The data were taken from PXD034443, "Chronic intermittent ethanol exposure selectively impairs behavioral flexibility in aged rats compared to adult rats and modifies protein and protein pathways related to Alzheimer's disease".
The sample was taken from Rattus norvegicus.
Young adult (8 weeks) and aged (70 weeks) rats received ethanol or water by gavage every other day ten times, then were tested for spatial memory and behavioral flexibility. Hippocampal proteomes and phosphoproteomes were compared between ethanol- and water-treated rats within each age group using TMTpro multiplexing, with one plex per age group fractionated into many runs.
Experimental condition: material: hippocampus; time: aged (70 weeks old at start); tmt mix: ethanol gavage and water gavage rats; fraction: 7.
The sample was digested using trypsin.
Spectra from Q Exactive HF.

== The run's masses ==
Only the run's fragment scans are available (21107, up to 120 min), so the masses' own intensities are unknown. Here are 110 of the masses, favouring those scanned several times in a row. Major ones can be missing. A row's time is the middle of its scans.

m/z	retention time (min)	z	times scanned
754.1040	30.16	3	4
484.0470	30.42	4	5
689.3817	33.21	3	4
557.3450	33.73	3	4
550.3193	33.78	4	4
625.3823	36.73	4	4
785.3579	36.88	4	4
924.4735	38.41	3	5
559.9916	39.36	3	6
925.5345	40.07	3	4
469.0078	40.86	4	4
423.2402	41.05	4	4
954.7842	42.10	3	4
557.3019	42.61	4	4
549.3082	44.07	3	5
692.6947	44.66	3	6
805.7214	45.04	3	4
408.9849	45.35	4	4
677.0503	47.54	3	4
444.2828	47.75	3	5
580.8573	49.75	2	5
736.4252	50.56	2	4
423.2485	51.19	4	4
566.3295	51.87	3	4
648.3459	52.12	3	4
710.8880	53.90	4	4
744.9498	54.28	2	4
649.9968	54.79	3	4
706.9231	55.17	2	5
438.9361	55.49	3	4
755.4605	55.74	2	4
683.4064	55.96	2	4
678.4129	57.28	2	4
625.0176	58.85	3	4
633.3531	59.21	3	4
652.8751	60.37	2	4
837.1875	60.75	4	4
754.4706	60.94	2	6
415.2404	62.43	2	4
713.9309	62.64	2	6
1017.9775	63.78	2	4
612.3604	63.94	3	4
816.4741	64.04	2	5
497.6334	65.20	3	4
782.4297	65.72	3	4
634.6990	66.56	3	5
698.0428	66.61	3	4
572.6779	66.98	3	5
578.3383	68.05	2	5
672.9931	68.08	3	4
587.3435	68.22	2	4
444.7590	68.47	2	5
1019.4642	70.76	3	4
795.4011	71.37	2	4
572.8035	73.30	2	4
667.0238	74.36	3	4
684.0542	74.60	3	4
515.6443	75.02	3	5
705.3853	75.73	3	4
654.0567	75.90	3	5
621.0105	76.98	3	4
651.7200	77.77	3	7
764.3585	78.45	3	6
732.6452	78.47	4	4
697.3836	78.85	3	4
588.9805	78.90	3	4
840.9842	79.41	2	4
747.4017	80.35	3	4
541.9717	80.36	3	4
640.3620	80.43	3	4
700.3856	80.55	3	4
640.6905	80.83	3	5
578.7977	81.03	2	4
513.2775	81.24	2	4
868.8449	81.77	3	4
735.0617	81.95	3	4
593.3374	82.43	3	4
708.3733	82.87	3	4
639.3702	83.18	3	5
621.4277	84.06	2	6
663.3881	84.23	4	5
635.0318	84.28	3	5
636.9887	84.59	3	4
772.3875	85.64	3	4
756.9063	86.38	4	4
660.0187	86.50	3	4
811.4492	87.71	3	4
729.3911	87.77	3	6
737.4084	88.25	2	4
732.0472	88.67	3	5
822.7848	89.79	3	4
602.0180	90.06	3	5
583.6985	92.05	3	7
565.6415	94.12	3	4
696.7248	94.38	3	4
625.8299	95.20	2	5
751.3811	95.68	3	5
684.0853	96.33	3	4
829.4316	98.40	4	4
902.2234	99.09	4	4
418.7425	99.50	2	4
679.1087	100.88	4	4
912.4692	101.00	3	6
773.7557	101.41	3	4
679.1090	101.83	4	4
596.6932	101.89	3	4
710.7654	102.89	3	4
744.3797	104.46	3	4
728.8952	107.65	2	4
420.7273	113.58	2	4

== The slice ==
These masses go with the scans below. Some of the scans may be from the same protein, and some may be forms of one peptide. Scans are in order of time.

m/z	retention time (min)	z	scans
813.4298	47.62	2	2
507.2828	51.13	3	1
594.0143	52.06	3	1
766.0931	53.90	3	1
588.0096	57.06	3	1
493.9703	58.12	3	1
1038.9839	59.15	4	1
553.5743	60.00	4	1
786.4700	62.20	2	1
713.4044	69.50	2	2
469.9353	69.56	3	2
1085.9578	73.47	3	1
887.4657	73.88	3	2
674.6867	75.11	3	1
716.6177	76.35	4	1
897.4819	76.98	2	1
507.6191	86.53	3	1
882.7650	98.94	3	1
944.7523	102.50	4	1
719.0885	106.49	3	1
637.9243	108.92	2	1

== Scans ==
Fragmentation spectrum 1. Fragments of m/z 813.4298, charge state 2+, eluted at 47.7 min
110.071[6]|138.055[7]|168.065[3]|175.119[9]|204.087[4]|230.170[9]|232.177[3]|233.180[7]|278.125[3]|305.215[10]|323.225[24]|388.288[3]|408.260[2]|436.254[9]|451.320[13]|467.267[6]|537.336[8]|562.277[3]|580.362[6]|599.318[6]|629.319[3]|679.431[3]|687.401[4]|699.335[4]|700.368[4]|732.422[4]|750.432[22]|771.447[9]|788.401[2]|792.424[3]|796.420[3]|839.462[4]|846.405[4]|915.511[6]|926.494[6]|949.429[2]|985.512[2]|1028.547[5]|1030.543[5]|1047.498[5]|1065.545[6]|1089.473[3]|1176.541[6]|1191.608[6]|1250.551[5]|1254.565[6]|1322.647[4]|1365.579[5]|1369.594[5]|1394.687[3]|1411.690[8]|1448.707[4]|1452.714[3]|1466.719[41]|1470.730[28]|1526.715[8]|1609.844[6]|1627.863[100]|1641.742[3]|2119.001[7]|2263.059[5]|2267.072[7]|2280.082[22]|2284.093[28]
Proposed sequence: [TMTpro]-MYTSC[Carbamidomethyl]VEK[TMTpro]
Assignment confidence: strong, 90%
From: RCG37273, isoform CRA_a (Uqcc1, M0RAB6)
Fragment assignments:
  305.215 whole tag
  408.260 a1
  436.254 b1
  451.320 y1
  580.362 y2
  599.318 b2
  679.431 y3
  700.368 b3
  839.462 y4
  926.494 y5

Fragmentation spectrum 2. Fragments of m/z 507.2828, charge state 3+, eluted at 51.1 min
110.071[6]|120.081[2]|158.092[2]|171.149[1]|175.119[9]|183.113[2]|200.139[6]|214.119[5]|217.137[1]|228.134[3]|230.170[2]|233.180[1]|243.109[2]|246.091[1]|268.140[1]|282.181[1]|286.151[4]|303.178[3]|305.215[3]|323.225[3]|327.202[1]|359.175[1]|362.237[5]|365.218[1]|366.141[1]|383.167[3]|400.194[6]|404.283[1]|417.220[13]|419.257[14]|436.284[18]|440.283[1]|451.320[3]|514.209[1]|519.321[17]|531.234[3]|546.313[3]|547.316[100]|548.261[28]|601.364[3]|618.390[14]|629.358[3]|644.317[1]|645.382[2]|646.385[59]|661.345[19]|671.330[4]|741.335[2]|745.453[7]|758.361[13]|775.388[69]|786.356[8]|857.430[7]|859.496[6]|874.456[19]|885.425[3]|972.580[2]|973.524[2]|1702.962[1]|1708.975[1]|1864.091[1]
Proposed sequence: [TMTpro]-GGQVVNLMNQR
Assignment confidence: very strong, 99%
From: AP2-associated protein kinase 1 (Aak1, P0C1X8)
Fragment assignments:
  158.092 y1-NH3
  175.119 y1
  200.139 QV-CO internal
  214.119 VN internal
  228.134 QV internal
  243.109 NQ internal
  246.091 MN internal
  286.151 y2-NH3
  303.178 y2
  305.215 whole tag
  327.202 QVV internal
  359.175 NLM internal
  362.237 b1
  400.194 y3-NH3
  417.220 y3
  419.257 b2
  519.321 a3
  531.234 y4-NH3
  547.316 b3
  548.261 y4
  618.390 a4
  629.358 b4-NH3
  644.317 y5-NH3
  646.385 b4
  661.345 y5
  745.453 b5
  758.361 y6-NH3
  775.388 y6
  857.430 y7-NH3
  859.496 b6
  874.456 y7
  972.580 b7
  973.524 y8

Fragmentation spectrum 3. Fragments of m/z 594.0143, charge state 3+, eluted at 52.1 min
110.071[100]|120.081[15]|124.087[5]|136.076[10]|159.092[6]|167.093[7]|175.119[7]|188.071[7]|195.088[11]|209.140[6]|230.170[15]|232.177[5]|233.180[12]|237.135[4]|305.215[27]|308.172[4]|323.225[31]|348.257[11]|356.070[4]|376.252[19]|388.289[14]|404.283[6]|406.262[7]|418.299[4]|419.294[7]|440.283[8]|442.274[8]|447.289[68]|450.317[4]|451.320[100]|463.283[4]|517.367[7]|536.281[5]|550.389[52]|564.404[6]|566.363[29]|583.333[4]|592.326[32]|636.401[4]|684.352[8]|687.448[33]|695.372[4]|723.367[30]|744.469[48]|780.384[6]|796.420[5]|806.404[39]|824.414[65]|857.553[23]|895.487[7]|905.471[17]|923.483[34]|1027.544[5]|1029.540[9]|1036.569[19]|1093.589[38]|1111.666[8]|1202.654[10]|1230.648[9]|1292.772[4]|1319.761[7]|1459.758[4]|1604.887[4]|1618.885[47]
Proposed sequence: [TMTpro]-TGEMTVLGHVK[TMTpro]
Assignment confidence: very strong, 99%
From: Polymerase (RNA) III (DNA directed) polypeptide D (Polr3d, F7EKD9)
Fragment assignments:
  110.071 imm H
  167.093 GH-CO internal
  195.088 GH internal
  209.140 HV-CO internal
  237.135 HV internal
  305.215 whole tag
  308.172 LGH internal
  406.262 b1
  451.320 y1
  463.283 b2
  550.389 y2
  592.326 b3
  687.448 y3
  695.372 a4
  723.367 b4
  744.469 y4
  796.420 a5
  806.404 b5-H2O
  824.414 b5
  857.553 y5
  895.487 a6
  905.471 b6-H2O
  923.483 b6
  1036.569 b7
  1093.589 b8
  1202.654 a9
  1230.648 b9

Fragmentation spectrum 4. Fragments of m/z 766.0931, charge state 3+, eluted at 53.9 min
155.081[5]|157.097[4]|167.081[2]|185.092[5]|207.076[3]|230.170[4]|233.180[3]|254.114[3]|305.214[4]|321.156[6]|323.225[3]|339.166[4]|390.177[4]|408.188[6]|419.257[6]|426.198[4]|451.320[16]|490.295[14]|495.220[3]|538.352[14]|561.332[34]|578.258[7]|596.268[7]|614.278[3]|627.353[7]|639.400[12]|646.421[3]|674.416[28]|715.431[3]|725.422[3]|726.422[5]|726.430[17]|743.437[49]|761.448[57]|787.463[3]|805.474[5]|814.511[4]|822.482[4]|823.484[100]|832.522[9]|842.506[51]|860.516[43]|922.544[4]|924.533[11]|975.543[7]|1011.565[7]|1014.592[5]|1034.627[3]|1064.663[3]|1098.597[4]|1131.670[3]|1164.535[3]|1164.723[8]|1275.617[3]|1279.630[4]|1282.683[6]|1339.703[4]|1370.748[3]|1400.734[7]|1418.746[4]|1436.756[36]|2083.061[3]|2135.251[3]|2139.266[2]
Proposed sequence: [TMTpro]-NAAISVPGPSSSTPSTSK[TMTpro]
Assignment confidence: very strong, 99%
From: Protein phosphatase 4, regulatory subunit 4 (Ppp4r4, A0A8I6ADF5)
Fragment assignments:
  155.081 PG internal
  157.097 PS-CO internal
  167.081 PS-H2O internal
  185.092 PS internal
  305.214 whole tag
  339.166 PGPS internal
  419.257 b1
  426.198 PGPSS internal
  451.320 y1
  490.295 b2
  538.352 y2
  561.332 b3
  639.400 y3
  646.421 a4
  674.416 b4
  726.430 y4
  743.437 b5-H2O
  761.448 b5
  805.474 y5-H2O
  823.484 y5
  832.522 a6
  842.506 b6-H2O
  860.516 b6
  924.533 y6
  1011.565 y7
  1014.592 b8
  1098.597 y8
  1282.683 y10
  1339.703 y11
  1418.746 y12-H2O
  1436.756 y12

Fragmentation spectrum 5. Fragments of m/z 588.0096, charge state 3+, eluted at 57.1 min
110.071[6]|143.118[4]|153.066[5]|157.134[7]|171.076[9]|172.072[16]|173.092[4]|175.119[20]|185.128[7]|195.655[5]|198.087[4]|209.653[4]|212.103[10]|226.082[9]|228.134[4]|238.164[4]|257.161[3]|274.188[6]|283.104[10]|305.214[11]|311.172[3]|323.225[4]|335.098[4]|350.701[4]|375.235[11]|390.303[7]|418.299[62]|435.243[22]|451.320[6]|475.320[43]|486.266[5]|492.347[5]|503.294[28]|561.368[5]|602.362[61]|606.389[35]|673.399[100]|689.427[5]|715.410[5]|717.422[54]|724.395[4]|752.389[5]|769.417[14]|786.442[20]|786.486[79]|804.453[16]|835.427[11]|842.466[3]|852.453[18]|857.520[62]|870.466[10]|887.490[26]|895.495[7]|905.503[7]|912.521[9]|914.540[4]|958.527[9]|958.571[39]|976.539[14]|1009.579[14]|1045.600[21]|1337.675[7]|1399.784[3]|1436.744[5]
Proposed sequence: [TMTpro]-LGNQSTALAVQTVR
Assignment confidence: very strong, 99%
From: Arf-GAP with GTPase, ANK repeat and PH domain-containing protein 3 (Agap3, A0A0G2K2D4)
Fragment assignments:
  157.134 AL-CO internal
  172.072 GN internal
  173.092 TA internal
  175.119 y1
  185.128 AL internal
  228.134 VQ internal
  257.161 y2-NH3
  274.188 y2
  305.214 whole tag
  375.235 y3
  390.303 a1
  418.299 b1
  475.320 b2
  486.266 y4-NH3
  503.294 y4
  561.368 a3
  602.362 y5
  673.399 y6
  689.427 a4
  717.422 b4
  786.442 b5-H2O
  786.486 y7
  804.453 b5
  857.520 y8
  887.490 b6-H2O
  905.503 b6
  958.527 b7-H2O
  958.571 y9
  976.539 b7
  1045.600 y10

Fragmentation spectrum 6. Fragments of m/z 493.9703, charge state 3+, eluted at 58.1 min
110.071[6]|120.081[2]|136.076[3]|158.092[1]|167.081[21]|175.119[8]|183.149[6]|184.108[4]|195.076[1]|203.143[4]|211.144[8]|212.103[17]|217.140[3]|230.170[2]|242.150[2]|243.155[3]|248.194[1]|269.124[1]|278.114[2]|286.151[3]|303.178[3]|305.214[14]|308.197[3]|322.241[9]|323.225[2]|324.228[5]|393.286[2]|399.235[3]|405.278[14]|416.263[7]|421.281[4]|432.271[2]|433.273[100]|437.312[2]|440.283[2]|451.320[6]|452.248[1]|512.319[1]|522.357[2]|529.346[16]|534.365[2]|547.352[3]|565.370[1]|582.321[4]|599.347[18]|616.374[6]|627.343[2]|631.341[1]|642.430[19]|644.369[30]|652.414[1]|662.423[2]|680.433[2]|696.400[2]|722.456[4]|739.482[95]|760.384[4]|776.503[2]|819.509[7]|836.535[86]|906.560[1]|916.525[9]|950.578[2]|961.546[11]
Proposed sequence: [TMTpro]-QPNPPLILQR
Assignment confidence: very strong, 99%
From: E3 ubiquitin-protein ligase HUWE1 (Huwe1, P51593)
Fragment assignments:
  158.092 y1-NH3
  175.119 y1
  183.149 PL-CO internal
  184.108 PN-CO internal
  211.144 PL internal
  212.103 PN internal
  242.150 LQ internal
  286.151 y2-NH3
  303.178 y2
  305.214 whole tag
  308.197 PPL internal
  324.228 PLI internal
  399.235 y3-NH3
  405.278 a1
  416.263 y3
  421.281 PPLI internal
  433.273 b1
  437.312 PLIL internal
  512.319 b2-H2O
  529.346 y4
  534.365 PPLIL internal
  565.370 PLILQ internal
  616.374 a3
  627.343 b3-NH3
  642.430 y5
  644.369 b3
  662.423 PPLILQ internal
  722.456 y6-NH3
  739.482 y6
  819.509 y7-NH3
  836.535 y7
  950.578 y8

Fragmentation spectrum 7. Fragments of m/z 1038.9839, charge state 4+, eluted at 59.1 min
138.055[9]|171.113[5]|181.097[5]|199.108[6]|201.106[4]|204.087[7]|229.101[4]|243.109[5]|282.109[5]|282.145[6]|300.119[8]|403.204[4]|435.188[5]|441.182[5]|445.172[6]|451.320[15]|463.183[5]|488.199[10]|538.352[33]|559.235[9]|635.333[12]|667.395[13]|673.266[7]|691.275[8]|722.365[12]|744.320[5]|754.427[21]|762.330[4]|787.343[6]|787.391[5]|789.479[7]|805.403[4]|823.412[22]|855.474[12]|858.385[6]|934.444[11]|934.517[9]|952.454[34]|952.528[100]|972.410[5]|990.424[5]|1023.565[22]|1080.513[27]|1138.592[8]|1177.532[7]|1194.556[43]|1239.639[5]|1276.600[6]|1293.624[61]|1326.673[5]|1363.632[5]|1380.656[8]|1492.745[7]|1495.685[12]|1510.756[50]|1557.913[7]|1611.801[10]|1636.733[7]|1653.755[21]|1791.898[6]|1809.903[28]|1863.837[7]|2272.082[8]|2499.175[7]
Proposed sequence: [TMTpro]-TNDSTEQNVSDGTPMPDSYPTTPSSTDAPTSESK[TMTpro]
Assignment confidence: very strong, 99%
From: E3 ubiquitin-protein ligase HUWE1 (Huwe1, P51593)
Fragment assignments:
  171.113 TP-CO internal
  181.097 TP-H2O internal
  199.108 TP internal
  201.106 PM-CO internal
  229.101 PM internal
  243.109 QN internal
  282.109 PDS-H2O internal
  300.119 PDS internal
  441.182 PMPD internal
  451.320 y1
  463.183 PDSY internal
  488.199 PSSTD internal
  538.352 y2
  559.235 PSSTDA internal
  635.333 b3
  667.395 y3
  691.275 PMPDSY internal
  722.365 b4
  754.427 y4
  805.403 b5-H2O
  823.412 b5
  855.474 y5
  934.444 b6-H2O
  934.517 y6-H2O
  952.454 b6
  952.528 y6
  1023.565 y7
  1080.513 b7
  1138.592 y8
  1177.532 b8-NH3
  1194.556 b8
  1239.639 y9
  1276.600 b9-NH3
  1293.624 b9
  1326.673 y10
  1363.632 b10-NH3
  1380.656 b10
  1492.745 y12-H2O
  1495.685 b11
  1510.756 y12
  1611.801 y13
  1636.733 b13-NH3
  1653.755 b13
  1791.898 y15-H2O
  1809.903 y15
  1863.837 b15-H2O
  2272.082 y19

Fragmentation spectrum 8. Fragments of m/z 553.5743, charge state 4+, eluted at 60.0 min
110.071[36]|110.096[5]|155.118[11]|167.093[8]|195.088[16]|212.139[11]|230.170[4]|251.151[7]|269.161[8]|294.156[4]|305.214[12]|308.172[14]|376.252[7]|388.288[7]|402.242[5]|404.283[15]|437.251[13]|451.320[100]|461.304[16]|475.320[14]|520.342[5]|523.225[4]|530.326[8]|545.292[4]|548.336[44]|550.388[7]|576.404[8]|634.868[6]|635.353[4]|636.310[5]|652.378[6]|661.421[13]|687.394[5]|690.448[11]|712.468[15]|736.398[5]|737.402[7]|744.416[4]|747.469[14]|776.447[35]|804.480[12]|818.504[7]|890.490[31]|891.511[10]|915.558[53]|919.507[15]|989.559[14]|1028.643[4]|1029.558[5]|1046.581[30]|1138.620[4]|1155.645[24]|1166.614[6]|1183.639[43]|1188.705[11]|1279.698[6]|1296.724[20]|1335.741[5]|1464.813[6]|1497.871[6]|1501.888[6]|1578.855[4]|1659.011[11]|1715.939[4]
Proposed sequence: [TMTpro]-VGSLDNVGHLPAGGT[Dehydrated]VK[TMTpro]
Assignment confidence: strong, 90%
From: Microtubule-associated protein 4 (Map4, Q5M7W5)
Fragment assignments:
  110.071 imm H
  167.093 GH-CO internal
  195.088 GH internal
  251.151 HL internal
  294.156 VGH internal
  305.214 whole tag
  308.172 GHL internal
  404.283 b1
  451.320 y1
  461.304 b2
  520.342 a3
  530.326 b3-H2O
  548.336 b3
  550.388 y2
  661.421 b4
  690.448 y4
  747.469 y5
  776.447 b5
  818.504 y6
  890.490 b6
  915.558 y7
  989.559 b7
  1028.643 y8
  1029.558 b8-NH3
  1046.581 b8
  1155.645 a9
  1166.614 b9-NH3
  1183.639 b9
  1279.698 b10-NH3
  1296.724 b10
  1464.813 b12
  1578.855 b14

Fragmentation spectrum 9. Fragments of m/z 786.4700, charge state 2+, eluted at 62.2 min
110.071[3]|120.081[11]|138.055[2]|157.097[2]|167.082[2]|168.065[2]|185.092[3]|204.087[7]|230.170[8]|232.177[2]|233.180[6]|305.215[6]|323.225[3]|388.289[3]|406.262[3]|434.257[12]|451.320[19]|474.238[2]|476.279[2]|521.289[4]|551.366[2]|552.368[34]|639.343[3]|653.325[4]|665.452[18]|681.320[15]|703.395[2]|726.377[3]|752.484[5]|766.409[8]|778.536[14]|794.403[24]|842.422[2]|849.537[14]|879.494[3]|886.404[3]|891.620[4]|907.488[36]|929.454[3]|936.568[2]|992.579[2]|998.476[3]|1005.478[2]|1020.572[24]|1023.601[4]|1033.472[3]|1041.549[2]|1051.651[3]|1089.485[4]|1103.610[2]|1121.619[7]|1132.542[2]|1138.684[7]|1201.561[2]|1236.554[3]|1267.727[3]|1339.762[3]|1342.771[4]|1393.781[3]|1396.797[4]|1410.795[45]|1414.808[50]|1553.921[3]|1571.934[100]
Proposed sequence: [TMTpro]-ESC[Carbamidomethyl]ILITK[TMTpro]
Assignment confidence: very strong, 99%
From: HECT domain E3 ubiquitin protein ligase 4 (Hectd4, A0A8I5ZZM0)
Fragment assignments:
  305.215 whole tag
  406.262 a1
  434.257 b1
  451.320 y1
  474.238 SC[Carbamidomethyl]IL internal
  521.289 b2
  552.368 y2
  653.325 a3
  665.452 y3
  681.320 b3
  766.409 a4
  778.536 y4
  794.403 b4
  879.494 a5
  891.620 y5
  907.488 b5
  992.579 a6
  1020.572 b6
  1051.651 y6
  1103.610 b7-H2O
  1121.619 b7
  1138.684 y7
  1571.934 precursor

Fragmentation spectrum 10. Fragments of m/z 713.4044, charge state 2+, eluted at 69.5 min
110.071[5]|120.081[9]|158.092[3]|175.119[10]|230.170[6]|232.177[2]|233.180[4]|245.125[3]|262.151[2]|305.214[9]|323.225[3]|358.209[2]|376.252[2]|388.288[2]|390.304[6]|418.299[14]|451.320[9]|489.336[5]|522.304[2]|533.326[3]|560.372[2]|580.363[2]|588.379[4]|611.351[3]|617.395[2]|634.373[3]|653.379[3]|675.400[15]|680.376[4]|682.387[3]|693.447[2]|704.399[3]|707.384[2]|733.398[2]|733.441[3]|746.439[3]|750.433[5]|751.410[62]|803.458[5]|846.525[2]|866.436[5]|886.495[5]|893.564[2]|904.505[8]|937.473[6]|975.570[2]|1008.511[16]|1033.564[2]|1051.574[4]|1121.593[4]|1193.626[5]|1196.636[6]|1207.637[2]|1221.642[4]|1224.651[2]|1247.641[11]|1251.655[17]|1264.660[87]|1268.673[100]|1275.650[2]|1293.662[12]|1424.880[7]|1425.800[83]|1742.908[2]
Proposed sequence: [TMTpro]-LAADAGTFLSR
Assignment confidence: very strong, 99%
From: Endophilin-B1 (Sh3glb1, Q6AYE2)
Fragment assignments:
  120.081 imm F
  158.092 y1-NH3
  175.119 y1
  245.125 y2-NH3
  262.151 y2
  305.214 whole tag
  358.209 y3-NH3
  390.304 a1
  418.299 b1
  489.336 b2
  522.304 y4
  560.372 b3
  675.400 b4
  680.376 y6
  704.399 precursor-H2O^2
  733.398 y7-H2O
  746.439 b5
  751.410 y7
  803.458 b6
  866.436 y8
  886.495 b7-H2O
  904.505 b7
  937.473 y9
  1008.511 y10
  1033.564 b8-H2O
  1051.574 b8
  1425.800 precursor

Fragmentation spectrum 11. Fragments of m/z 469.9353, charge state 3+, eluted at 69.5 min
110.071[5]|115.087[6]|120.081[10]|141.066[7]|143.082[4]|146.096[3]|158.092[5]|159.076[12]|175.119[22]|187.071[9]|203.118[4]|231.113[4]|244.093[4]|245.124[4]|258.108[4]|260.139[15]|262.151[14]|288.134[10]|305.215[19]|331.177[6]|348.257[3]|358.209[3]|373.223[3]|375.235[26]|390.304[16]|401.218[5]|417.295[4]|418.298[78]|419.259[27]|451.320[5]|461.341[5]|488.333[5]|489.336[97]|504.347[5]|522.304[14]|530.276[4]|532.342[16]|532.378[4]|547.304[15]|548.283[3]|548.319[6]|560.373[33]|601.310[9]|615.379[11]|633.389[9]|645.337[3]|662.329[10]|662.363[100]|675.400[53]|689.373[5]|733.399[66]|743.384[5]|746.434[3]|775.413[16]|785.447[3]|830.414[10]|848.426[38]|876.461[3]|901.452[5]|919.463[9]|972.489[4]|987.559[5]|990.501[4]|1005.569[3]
Compared with scan 10, the neutral mass is about 18.01 Da lighter. The peaks in common include that scan's b1, b2, b3, b4, b5, y1, y2 and y4. Moved by the same mass: that scan's y6 to 662.363, y7 to 733.399, y8 to 848.426, y9 to 919.463, y10 to 990.501.
Proposed sequence: [TMTpro]-LAADAGT[Dehydrated]FLSR
Assignment confidence: strong, 85%
From: Endophilin-B1 (Sh3glb1, Q6AYE2)
Fragment assignments:
  115.087 AA-CO internal
  120.081 imm F
  141.066 GT[Dehydrated] internal
  143.082 AA internal
  158.092 y1-NH3
  159.076 AD-CO internal
  175.119 y1
  187.071 AD internal
  203.118 T[Dehydrated]F-CO internal
  231.113 T[Dehydrated]F internal
  244.093 DAG internal
  245.124 y2-NH3
  258.108 AAD internal
  262.151 y2
  288.134 GT[Dehydrated]F internal
  305.215 whole tag
  358.209 y3-NH3
  375.235 y3
  390.304 a1
  401.218 GT[Dehydrated]FL internal
  418.298 b1
  461.341 a2
  489.336 b2
  522.304 y4
  532.378 a3
  560.373 b3
  645.337 y6-NH3
  662.363 y6
  675.400 b4
  733.399 y7
  746.434 b5
  785.447 b6-H2O
  830.414 y8-H2O
  848.426 y8
  901.452 y9-H2O
  919.463 y9
  972.489 y10-H2O
  990.501 y10

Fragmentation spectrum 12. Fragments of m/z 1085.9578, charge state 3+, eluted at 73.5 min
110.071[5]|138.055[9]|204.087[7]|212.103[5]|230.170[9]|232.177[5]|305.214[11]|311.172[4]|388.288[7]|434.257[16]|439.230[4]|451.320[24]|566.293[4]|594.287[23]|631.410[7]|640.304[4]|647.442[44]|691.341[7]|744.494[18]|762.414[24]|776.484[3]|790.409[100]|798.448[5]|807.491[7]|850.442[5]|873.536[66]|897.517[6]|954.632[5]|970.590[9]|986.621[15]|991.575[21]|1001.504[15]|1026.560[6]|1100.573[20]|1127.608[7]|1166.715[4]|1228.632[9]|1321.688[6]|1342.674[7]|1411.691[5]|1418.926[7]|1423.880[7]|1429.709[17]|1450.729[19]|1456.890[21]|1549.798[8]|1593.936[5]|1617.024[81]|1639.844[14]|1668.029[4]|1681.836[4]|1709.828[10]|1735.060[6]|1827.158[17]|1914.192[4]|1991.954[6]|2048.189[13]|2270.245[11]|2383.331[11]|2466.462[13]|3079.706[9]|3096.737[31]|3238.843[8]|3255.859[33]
Proposed sequence: [TMTpro]-EC[Carbamidomethyl]PVPNVQNSPIPTK[TMTpro]LPEPVK[TMTpro]
Assignment confidence: very strong, 99%
From: AP2-associated protein kinase 1 (Aak1, P0C1X8)
Fragment assignments:
  212.103 PN internal
  305.214 whole tag
  311.172 VPN internal
  434.257 b1
  439.230 PNVQ internal
  451.320 y1
  566.293 a2
  594.287 b2
  631.410 PTK[TMTpro] internal
  640.304 PNVQNS internal
  647.442 y3
  691.341 b3
  744.494 IPTK[TMTpro] internal
  762.414 a4
  776.484 y4
  790.409 b4
  873.536 y5
  954.632 PIPTK[TMTpro]L internal
  970.590 PTK[TMTpro]LPE internal
  986.621 y6
  1001.504 b6
  1100.573 b7
  1228.632 b8
  1342.674 b9
  1411.691 b10-H2O
  1418.926 y7
  1429.709 b10
  1617.024 y9
  1639.844 b12
  1827.158 y11
  1914.192 y12
  2270.245 b15
  2383.331 b16
  2466.462 y17
  3255.859 precursor

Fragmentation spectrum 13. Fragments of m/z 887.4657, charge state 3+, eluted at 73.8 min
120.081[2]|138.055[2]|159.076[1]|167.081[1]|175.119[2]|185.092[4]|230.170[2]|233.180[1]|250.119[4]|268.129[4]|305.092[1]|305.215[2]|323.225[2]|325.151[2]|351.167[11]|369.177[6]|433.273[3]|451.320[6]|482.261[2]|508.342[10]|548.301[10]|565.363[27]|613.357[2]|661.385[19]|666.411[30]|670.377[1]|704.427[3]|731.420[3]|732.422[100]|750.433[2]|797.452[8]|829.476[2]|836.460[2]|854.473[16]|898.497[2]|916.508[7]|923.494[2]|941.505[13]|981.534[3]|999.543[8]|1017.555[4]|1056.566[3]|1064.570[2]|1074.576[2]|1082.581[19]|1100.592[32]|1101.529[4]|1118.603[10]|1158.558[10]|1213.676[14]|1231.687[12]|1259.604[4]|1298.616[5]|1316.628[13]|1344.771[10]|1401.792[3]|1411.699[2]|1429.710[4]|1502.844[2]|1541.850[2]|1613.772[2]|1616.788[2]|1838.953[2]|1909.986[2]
Proposed sequence: [TMTpro]-QDLAPSTTLLGTGC[Carbamidomethyl]SGMTGGK[TMTpro]
Assignment confidence: very strong, 99%
From: Elongator complex protein 4 (Elp4, F1M086)
Fragment assignments:
  159.076 GT internal
  167.081 PS-H2O internal
  185.092 PS internal
  305.092 GC[Carbamidomethyl]S internal
  305.215 whole tag
  433.273 b1
  451.320 y1
  508.342 y2
  548.301 b2
  565.363 y3
  613.357 PSTTLL internal
  661.385 b3
  666.411 y4
  704.427 a4
  732.422 b4
  797.452 y5
  829.476 b5
  836.460 y6-H2O
  854.473 y6
  898.497 b6-H2O
  916.508 b6
  923.494 y7-H2O
  941.505 y7
  999.543 b7-H2O
  1017.555 b7
  1100.592 b8-H2O
  1101.529 y8
  1118.603 b8
  1158.558 y9
  1213.676 b9-H2O
  1231.687 b9
  1259.604 y10
  1298.616 y11-H2O
  1316.628 y11
  1344.771 b10
  1401.792 b11
  1411.699 y12-H2O
  1429.710 y12
  1502.844 b12
  1541.850 b13-H2O

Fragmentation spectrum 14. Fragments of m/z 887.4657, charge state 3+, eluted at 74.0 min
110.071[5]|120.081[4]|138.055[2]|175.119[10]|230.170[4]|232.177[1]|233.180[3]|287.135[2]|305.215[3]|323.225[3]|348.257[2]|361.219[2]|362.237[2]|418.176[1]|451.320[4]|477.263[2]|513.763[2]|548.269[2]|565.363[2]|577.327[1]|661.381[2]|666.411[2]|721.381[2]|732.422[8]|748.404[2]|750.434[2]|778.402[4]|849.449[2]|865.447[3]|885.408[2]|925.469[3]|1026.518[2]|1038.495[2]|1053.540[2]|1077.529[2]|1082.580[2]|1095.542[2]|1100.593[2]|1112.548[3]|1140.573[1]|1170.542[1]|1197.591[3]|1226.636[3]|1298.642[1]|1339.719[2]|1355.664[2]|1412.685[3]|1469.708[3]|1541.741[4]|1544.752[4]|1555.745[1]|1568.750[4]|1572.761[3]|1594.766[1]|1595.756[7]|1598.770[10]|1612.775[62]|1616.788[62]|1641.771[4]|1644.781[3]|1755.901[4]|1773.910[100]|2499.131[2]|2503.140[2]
Same precursor as scan 13 and at about the same time. Recurring here: scan 13's b3, b4, y1, y3 and y4.
Proposed sequence: [TMTpro]-QDLAPSTTLLGTGC[Carbamidomethyl]SGMTGGK[TMTpro]
Assignment confidence: strong, 90%
From: Elongator complex protein 4 (Elp4, F1M086)
Fragment assignments:
  305.215 whole tag
  451.320 y1
  565.363 y3
  661.381 b3
  666.411 y4
  732.422 b4
  1100.593 b8-H2O
  1412.685 y12-NH3

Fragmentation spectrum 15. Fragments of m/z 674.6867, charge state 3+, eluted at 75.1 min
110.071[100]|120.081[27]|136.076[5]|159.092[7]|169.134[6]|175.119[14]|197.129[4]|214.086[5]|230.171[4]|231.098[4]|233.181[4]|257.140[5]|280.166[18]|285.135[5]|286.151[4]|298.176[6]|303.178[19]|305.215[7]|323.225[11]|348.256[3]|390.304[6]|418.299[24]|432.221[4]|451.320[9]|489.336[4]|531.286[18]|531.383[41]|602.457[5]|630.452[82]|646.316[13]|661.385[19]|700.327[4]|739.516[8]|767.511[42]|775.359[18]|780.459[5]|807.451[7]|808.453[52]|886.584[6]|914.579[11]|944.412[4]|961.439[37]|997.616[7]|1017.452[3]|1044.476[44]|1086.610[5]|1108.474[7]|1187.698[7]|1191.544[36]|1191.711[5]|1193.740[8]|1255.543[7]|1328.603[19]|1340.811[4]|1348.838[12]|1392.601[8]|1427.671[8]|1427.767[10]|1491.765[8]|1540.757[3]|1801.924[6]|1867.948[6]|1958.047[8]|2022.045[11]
Proposed sequence: [TMTpro]-IIVHFM[Oxidation]WEDVEQR
Assignment confidence: very strong, 99%
From: RCG37273, isoform CRA_a (Uqcc1, M0RAB6)
Fragment assignments:
  110.071 imm H
  120.081 imm F
  159.092 imm W
  175.119 y1
  257.140 y4-H2O^2
  285.135 HF internal
  286.151 y2-NH3
  303.178 y2
  305.215 whole tag
  390.304 a1
  418.299 b1
  432.221 y3
  531.286 y4
  531.383 b2
  602.457 a3
  630.452 b3
  646.316 y5
  739.516 a4
  767.511 b4
  775.359 y6
  886.584 a5
  914.579 b5
  944.412 y7-NH3
  961.439 y7
  997.616 b6-CH4SO
  1044.476 y8-CH4SO
  1108.474 y8
  1191.544 y9-CH4SO
  1255.543 y9
  1328.603 y10-CH4SO
  1392.601 y10
  1427.671 y11-CH4SO
  1427.767 b9-CH4SO
  1491.765 b9
  1540.757 y12-CH4SO
  2022.045 precursor

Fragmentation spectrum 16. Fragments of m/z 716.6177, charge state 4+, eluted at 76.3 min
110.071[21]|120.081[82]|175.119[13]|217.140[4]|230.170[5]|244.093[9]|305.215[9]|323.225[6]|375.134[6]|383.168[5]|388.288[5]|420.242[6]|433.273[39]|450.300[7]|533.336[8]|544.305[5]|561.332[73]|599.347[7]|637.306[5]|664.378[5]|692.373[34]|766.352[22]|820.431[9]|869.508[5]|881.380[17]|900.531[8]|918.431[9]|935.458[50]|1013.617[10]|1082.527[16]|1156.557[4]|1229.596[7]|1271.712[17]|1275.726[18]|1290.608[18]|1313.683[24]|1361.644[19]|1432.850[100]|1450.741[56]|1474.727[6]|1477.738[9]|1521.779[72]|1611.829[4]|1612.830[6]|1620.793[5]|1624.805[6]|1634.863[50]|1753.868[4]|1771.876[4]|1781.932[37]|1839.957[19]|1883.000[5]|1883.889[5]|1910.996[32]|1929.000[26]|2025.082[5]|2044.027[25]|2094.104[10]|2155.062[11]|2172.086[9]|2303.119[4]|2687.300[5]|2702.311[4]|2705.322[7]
Proposed sequence: [TMTpro]-QQMQDFFLAHK[TMTpro]DEEWFR
Assignment confidence: very strong, 99%
From: Arsenite-resistance protein 2 (Srrt, A0A8I6AM26)
Fragment assignments:
  110.071 imm H
  120.081 imm F
  175.119 y1
  244.093 QD internal
  305.215 whole tag
  375.134 MQD internal
  433.273 b1
  533.336 a2
  544.305 b2-NH3
  561.332 b2
  637.306 y4
  664.378 a3
  692.373 b3
  766.352 y5
  820.431 b4
  881.380 y6
  918.431 b5-NH3
  935.458 b5
  1082.527 b6
  1229.596 b7
  1313.683 y7
  1450.741 y8
  1521.779 y9
  1634.863 y10
  1781.932 y11
  1910.996 y12-H2O
  1929.000 y12
  2044.027 y13
  2155.062 y14-NH3
  2172.086 y14
  2303.119 y15

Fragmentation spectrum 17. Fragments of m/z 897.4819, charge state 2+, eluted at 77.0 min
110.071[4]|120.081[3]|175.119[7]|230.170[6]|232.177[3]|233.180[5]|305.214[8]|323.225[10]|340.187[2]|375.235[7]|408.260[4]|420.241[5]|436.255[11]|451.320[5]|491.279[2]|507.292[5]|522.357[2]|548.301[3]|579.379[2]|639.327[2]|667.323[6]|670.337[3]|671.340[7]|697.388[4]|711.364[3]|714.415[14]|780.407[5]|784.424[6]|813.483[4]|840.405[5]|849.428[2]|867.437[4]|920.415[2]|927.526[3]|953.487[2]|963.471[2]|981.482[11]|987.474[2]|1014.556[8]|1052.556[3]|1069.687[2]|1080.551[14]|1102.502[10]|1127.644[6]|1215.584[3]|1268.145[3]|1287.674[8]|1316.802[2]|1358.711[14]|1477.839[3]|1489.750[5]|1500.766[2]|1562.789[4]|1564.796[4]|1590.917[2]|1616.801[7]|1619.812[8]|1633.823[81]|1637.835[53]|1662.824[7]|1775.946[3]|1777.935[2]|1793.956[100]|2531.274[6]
Proposed sequence: [TMTpro]-MAC[Carbamidomethyl]LSNVPIESLR
Assignment confidence: very strong, 99%
From: HECT domain E3 ubiquitin protein ligase 4 (Hectd4, A0A8I5ZZM0)
Fragment assignments:
  175.119 y1
  305.214 whole tag
  340.187 PIE internal
  375.235 y3
  408.260 a1
  436.255 b1
  507.292 b2
  639.327 a3
  667.323 b3
  671.340 y12-NH3^2
  697.388 y6-NH3
  714.415 y6
  780.407 b4
  813.483 y7
  849.428 b5-H2O
  867.437 b5
  927.526 y8
  953.487 a6
  963.471 b6-H2O
  981.482 b6
  1014.556 y9
  1052.556 a7
  1080.551 b7
  1127.644 y10
  1287.674 y11
  1358.711 y12
  1793.956 precursor

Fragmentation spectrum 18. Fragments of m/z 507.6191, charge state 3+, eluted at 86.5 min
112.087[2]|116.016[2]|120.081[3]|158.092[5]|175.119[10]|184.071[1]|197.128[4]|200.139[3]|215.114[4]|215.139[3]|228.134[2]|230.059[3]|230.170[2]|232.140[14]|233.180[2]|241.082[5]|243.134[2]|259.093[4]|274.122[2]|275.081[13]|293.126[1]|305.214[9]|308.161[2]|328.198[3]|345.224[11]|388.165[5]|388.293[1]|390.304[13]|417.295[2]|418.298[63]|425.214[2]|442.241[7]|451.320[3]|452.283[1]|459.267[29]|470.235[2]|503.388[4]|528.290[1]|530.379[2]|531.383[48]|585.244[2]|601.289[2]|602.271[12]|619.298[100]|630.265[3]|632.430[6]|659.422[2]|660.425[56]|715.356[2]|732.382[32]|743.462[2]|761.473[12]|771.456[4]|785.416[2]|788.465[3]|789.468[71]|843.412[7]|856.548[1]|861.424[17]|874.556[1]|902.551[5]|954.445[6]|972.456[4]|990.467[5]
Proposed sequence: [TMTpro]-LLEEIC[Carbamidomethyl]NLGR
Assignment confidence: very strong, 99%
From: E3 ubiquitin-protein ligase HUWE1 (Huwe1, P51593)
Fragment assignments:
  112.087 imm R-NH3
  158.092 y1-NH3
  175.119 y1
  200.139 NL-CO internal
  215.114 y2-NH3
  215.139 LE-CO internal
  228.134 NL internal
  232.140 y2
  241.082 EE-H2O internal
  243.134 LE internal
  259.093 EE internal
  274.122 IC[Carbamidomethyl] internal
  275.081 C[Carbamidomethyl]N internal
  305.214 whole tag
  328.198 y3-NH3
  345.224 y3
  388.165 IC[Carbamidomethyl]N internal
  390.304 a1
  418.298 b1
  442.241 y4-NH3
  459.267 y4
  503.388 a2
  531.383 b2
  602.271 y5-NH3
  619.298 y5
  632.430 a3
  660.425 b3
  715.356 y6-NH3
  732.382 y6
  761.473 a4
  771.456 b4-H2O
  789.468 b4
  843.412 y7-H2O
  861.424 y7
  874.556 a5
  902.551 b5
  972.456 y8-H2O
  990.467 y8

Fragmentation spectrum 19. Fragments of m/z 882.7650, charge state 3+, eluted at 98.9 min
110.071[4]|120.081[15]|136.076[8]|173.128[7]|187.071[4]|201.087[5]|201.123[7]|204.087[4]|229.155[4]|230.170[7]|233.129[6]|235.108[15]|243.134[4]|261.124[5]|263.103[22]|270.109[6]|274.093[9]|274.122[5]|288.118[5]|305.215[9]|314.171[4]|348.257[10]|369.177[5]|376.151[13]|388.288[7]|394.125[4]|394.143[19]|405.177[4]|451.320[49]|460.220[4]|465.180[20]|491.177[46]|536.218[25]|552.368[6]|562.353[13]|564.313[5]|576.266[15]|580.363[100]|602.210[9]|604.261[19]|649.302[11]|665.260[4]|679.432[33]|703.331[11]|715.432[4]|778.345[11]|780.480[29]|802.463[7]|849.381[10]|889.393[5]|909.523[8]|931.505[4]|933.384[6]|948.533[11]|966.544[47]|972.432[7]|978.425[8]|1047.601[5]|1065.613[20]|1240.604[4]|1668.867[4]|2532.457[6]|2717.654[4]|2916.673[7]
Proposed sequence: DFMAALEAEPYDDIVGETVEK[TMTpro]
Assignment confidence: very strong, 99%
From: Microtubule-associated protein 4 (Map4, Q5M7W5)
Fragment assignments:
  120.081 imm F
  136.076 imm Y
  173.128 TV-CO internal
  187.071 GE internal
  201.087 EA internal
  201.123 TV internal
  233.129 PY-CO internal
  235.108 a2
  243.134 LE internal
  261.124 PY internal
  263.103 b2
  270.109 GET-H2O internal
  274.122 MAA internal
  288.118 GET internal
  305.215 whole tag
  314.171 ALE internal
  376.151 PYD internal
  394.125 YDD internal
  394.143 b3
  451.320 y1
  465.180 b4
  491.177 PYDD internal
  536.218 b5
  562.353 y2-H2O
  580.363 y2
  604.261 PYDDI internal
  649.302 b6
  679.432 y3
  703.331 PYDDIV internal
  778.345 b7
  780.480 y4
  849.381 b8
  909.523 y5
  948.533 y6-H2O
  966.544 y6
  978.425 b9
  1047.601 y7-H2O
  1065.613 y7
  1668.867 y12

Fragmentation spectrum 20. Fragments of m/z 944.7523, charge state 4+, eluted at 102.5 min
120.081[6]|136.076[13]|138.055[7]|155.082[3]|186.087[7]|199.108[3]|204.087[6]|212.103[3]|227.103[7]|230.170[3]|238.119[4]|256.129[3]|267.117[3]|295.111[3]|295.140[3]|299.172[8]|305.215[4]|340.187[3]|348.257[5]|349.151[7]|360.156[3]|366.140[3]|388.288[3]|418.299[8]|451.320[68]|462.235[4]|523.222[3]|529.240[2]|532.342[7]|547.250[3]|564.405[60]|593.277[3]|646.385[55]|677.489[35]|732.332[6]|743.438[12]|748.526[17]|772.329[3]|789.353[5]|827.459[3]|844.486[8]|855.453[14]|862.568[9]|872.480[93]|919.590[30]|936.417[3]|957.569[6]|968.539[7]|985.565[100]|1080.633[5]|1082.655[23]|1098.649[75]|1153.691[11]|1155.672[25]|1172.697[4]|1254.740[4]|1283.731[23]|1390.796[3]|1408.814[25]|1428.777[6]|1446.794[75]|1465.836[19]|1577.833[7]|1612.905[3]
Proposed sequence: [TMTpro]-INNPELLGQYMIDAGTEFGPGTAYGNALIK[TMTpro]
Assignment confidence: very strong, 99%
From: Endophilin-B1 (Sh3glb1, Q6AYE2)
Fragment assignments:
  120.081 imm F
  136.076 imm Y
  155.082 GP internal
  186.087 GQ internal
  199.108 PE-CO internal
  212.103 NP internal
  227.103 PE internal
  238.119 PGT-H2O internal
  256.129 PGT internal
  267.117 YM-CO internal
  295.111 YM internal
  299.172 LGQ internal
  305.215 whole tag
  340.187 PEL internal
  349.151 GQY internal
  360.156 MID internal
  418.299 b1
  451.320 y1
  462.235 LGQY internal
  523.222 YMID internal
  532.342 b2
  547.250 PGTAYG internal
  564.405 y2
  646.385 b3
  677.489 y3
  743.438 b4
  748.526 y4
  844.486 a5
  855.453 b5-NH3
  862.568 y5
  872.480 b5
  919.590 y6
  957.569 a6
  968.539 b6-NH3
  985.565 b6
  1080.633 b7-H2O
  1082.655 y7
  1098.649 b7
  1153.691 y8
  1155.672 b8
  1254.740 y9
  1283.731 b9
  1390.796 y11-H2O
  1408.814 y11
  1428.777 b10-H2O
  1446.794 b10
  1465.836 y12
  1577.833 b11
  1612.905 y13

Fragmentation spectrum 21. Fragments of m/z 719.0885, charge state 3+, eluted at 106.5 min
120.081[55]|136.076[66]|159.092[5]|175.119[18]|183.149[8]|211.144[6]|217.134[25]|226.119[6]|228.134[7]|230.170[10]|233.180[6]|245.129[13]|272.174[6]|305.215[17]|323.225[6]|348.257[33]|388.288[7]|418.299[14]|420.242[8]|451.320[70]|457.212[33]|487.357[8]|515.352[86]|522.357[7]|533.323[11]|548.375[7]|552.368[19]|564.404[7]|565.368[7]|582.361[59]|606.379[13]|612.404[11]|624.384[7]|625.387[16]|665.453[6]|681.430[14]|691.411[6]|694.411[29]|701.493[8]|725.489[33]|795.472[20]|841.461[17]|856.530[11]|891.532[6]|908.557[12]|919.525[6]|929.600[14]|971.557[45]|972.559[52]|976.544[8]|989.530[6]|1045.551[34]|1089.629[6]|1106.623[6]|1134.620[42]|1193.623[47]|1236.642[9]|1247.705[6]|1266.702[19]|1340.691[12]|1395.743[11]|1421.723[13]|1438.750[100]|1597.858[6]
Proposed sequence: [TMTpro]-PIPLMDYILNVMK[TMTpro]
Assignment confidence: very strong, 99%
From: E3 ubiquitin-protein ligase HUWE1 (Huwe1, P51593)
Fragment assignments:
  136.076 imm Y
  305.215 whole tag
  451.320 y1
  457.212 PLMD internal
  487.357 a2
  515.352 b2
  582.361 y2
  612.404 b3
  681.430 y3
  725.489 b4
  795.472 y4
  856.530 b5
  891.532 y5-NH3
  908.557 y5
  971.557 b6
  972.559 b6 13C
  1106.623 a7
  1134.620 b7
  1247.705 b8

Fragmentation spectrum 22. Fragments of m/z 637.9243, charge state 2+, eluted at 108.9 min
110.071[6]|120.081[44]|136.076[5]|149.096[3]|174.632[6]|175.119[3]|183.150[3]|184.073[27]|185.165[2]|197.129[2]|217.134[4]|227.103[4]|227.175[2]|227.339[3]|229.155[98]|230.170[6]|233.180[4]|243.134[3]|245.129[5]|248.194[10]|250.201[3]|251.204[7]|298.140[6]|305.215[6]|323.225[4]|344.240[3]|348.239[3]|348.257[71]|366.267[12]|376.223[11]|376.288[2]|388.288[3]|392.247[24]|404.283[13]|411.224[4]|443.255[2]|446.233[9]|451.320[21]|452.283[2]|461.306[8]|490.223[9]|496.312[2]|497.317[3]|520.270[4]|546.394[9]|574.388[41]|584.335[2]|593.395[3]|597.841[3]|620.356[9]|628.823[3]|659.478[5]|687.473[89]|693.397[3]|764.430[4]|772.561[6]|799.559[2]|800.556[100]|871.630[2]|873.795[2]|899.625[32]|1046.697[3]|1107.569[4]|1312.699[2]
Proposed sequence: [TMTpro]-VGLLLVFPL
Assignment confidence: very strong, 99%
From: HECT domain E3 ubiquitin protein ligase 4 (Hectd4, A0A8I5ZZM0)
Fragment assignments:
  120.081 imm F
  217.134 FP-CO internal
  227.175 LL internal
  229.155 y2
  245.129 FP internal
  305.215 whole tag
  376.223 y3
  376.288 a1
  404.283 b1
  461.306 b2
  546.394 a3
  574.388 b3
  659.478 a4
  687.473 b4
  772.561 a5
  800.556 b5
  871.630 a6
  899.625 b6
  1046.697 b7

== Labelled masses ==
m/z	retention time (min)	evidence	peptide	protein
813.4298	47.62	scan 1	[TMTpro]-MYTSC[Carbamidomethyl]VEK[TMTpro]	Uqcc1
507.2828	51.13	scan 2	[TMTpro]-GGQVVNLMNQR	Aak1
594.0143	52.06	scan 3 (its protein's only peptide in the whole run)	[TMTpro]-TGEMTVLGHVK[TMTpro]	Polr3d (rests on one peptide)
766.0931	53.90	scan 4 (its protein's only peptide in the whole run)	[TMTpro]-NAAISVPGPSSSTPSTSK[TMTpro]	Ppp4r4 (rests on one peptide)
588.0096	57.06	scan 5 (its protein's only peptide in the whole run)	[TMTpro]-LGNQSTALAVQTVR	Agap3 (rests on one peptide)
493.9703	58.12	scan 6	[TMTpro]-QPNPPLILQR	Huwe1
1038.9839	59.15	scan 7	[TMTpro]-TNDSTEQNVSDGTPMPDSYPTTPSSTDAPTSESK[TMTpro]	Huwe1
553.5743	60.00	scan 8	[TMTpro]-VGSLDNVGHLPAGGT[Dehydrated]VK[TMTpro]	Map4
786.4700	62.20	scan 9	[TMTpro]-ESC[Carbamidomethyl]ILITK[TMTpro]	Hectd4
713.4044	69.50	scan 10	[TMTpro]-LAADAGTFLSR	Sh3glb1
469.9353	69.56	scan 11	[TMTpro]-LAADAGT[Dehydrated]FLSR	Sh3glb1
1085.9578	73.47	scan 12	[TMTpro]-EC[Carbamidomethyl]PVPNVQNSPIPTK[TMTpro]LPEPVK[TMTpro]	Aak1
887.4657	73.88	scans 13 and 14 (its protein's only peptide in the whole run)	[TMTpro]-QDLAPSTTLLGTGC[Carbamidomethyl]SGMTGGK[TMTpro]	Elp4 (rests on one peptide)
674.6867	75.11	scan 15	[TMTpro]-IIVHFM[Oxidation]WEDVEQR	Uqcc1
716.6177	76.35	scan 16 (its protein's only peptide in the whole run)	[TMTpro]-QQMQDFFLAHK[TMTpro]DEEWFR	Srrt (rests on one peptide)
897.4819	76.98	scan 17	[TMTpro]-MAC[Carbamidomethyl]LSNVPIESLR	Hectd4
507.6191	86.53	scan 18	[TMTpro]-LLEEIC[Carbamidomethyl]NLGR	Huwe1
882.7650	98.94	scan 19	DFMAALEAEPYDDIVGETVEK[TMTpro]	Map4
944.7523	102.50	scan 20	[TMTpro]-INNPELLGQYMIDAGTEFGPGTAYGNALIK[TMTpro]	Sh3glb1
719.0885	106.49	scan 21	[TMTpro]-PIPLMDYILNVMK[TMTpro]	Huwe1
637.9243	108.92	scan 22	[TMTpro]-VGLLLVFPL	Hectd4

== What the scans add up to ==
- Scans 1 and 15: 2 peptides of RCG37273, isoform CRA_a (Uqcc1, M0RAB6). These scans cover residues 120-127 and 174-186 of its 299 residues.
- Scans 2 and 12: 2 peptides of AP2-associated protein kinase 1 (Aak1, P0C1X8). These scans cover residues 131-141 and 317-337 of its 962 residues.
- Scans 6, 7, 18 and 21: 4 peptides of E3 ubiquitin-protein ligase HUWE1 (Huwe1, P51593). These scans cover residues 760-769, 839-851, 2647-2656 and 2803-2836 of its 4454 residues.
- Scans 8 and 19: 2 peptides of Microtubule-associated protein 4 (Map4, Q5M7W5). These scans cover residues 24-44 and 976-992 of its 1057 residues.
- Scans 9, 17 and 22: 3 peptides of HECT domain E3 ubiquitin protein ligase 4 (Hectd4, A0A8I5ZZM0). These scans cover residues 229-237, 933-940 and 4013-4025 of its 4506 residues.
- Scans 10, 11 and 20: 2 peptides of Endophilin-B1 (Sh3glb1, Q6AYE2). These scans cover residues 11-21 and 91-120 of its 365 residues.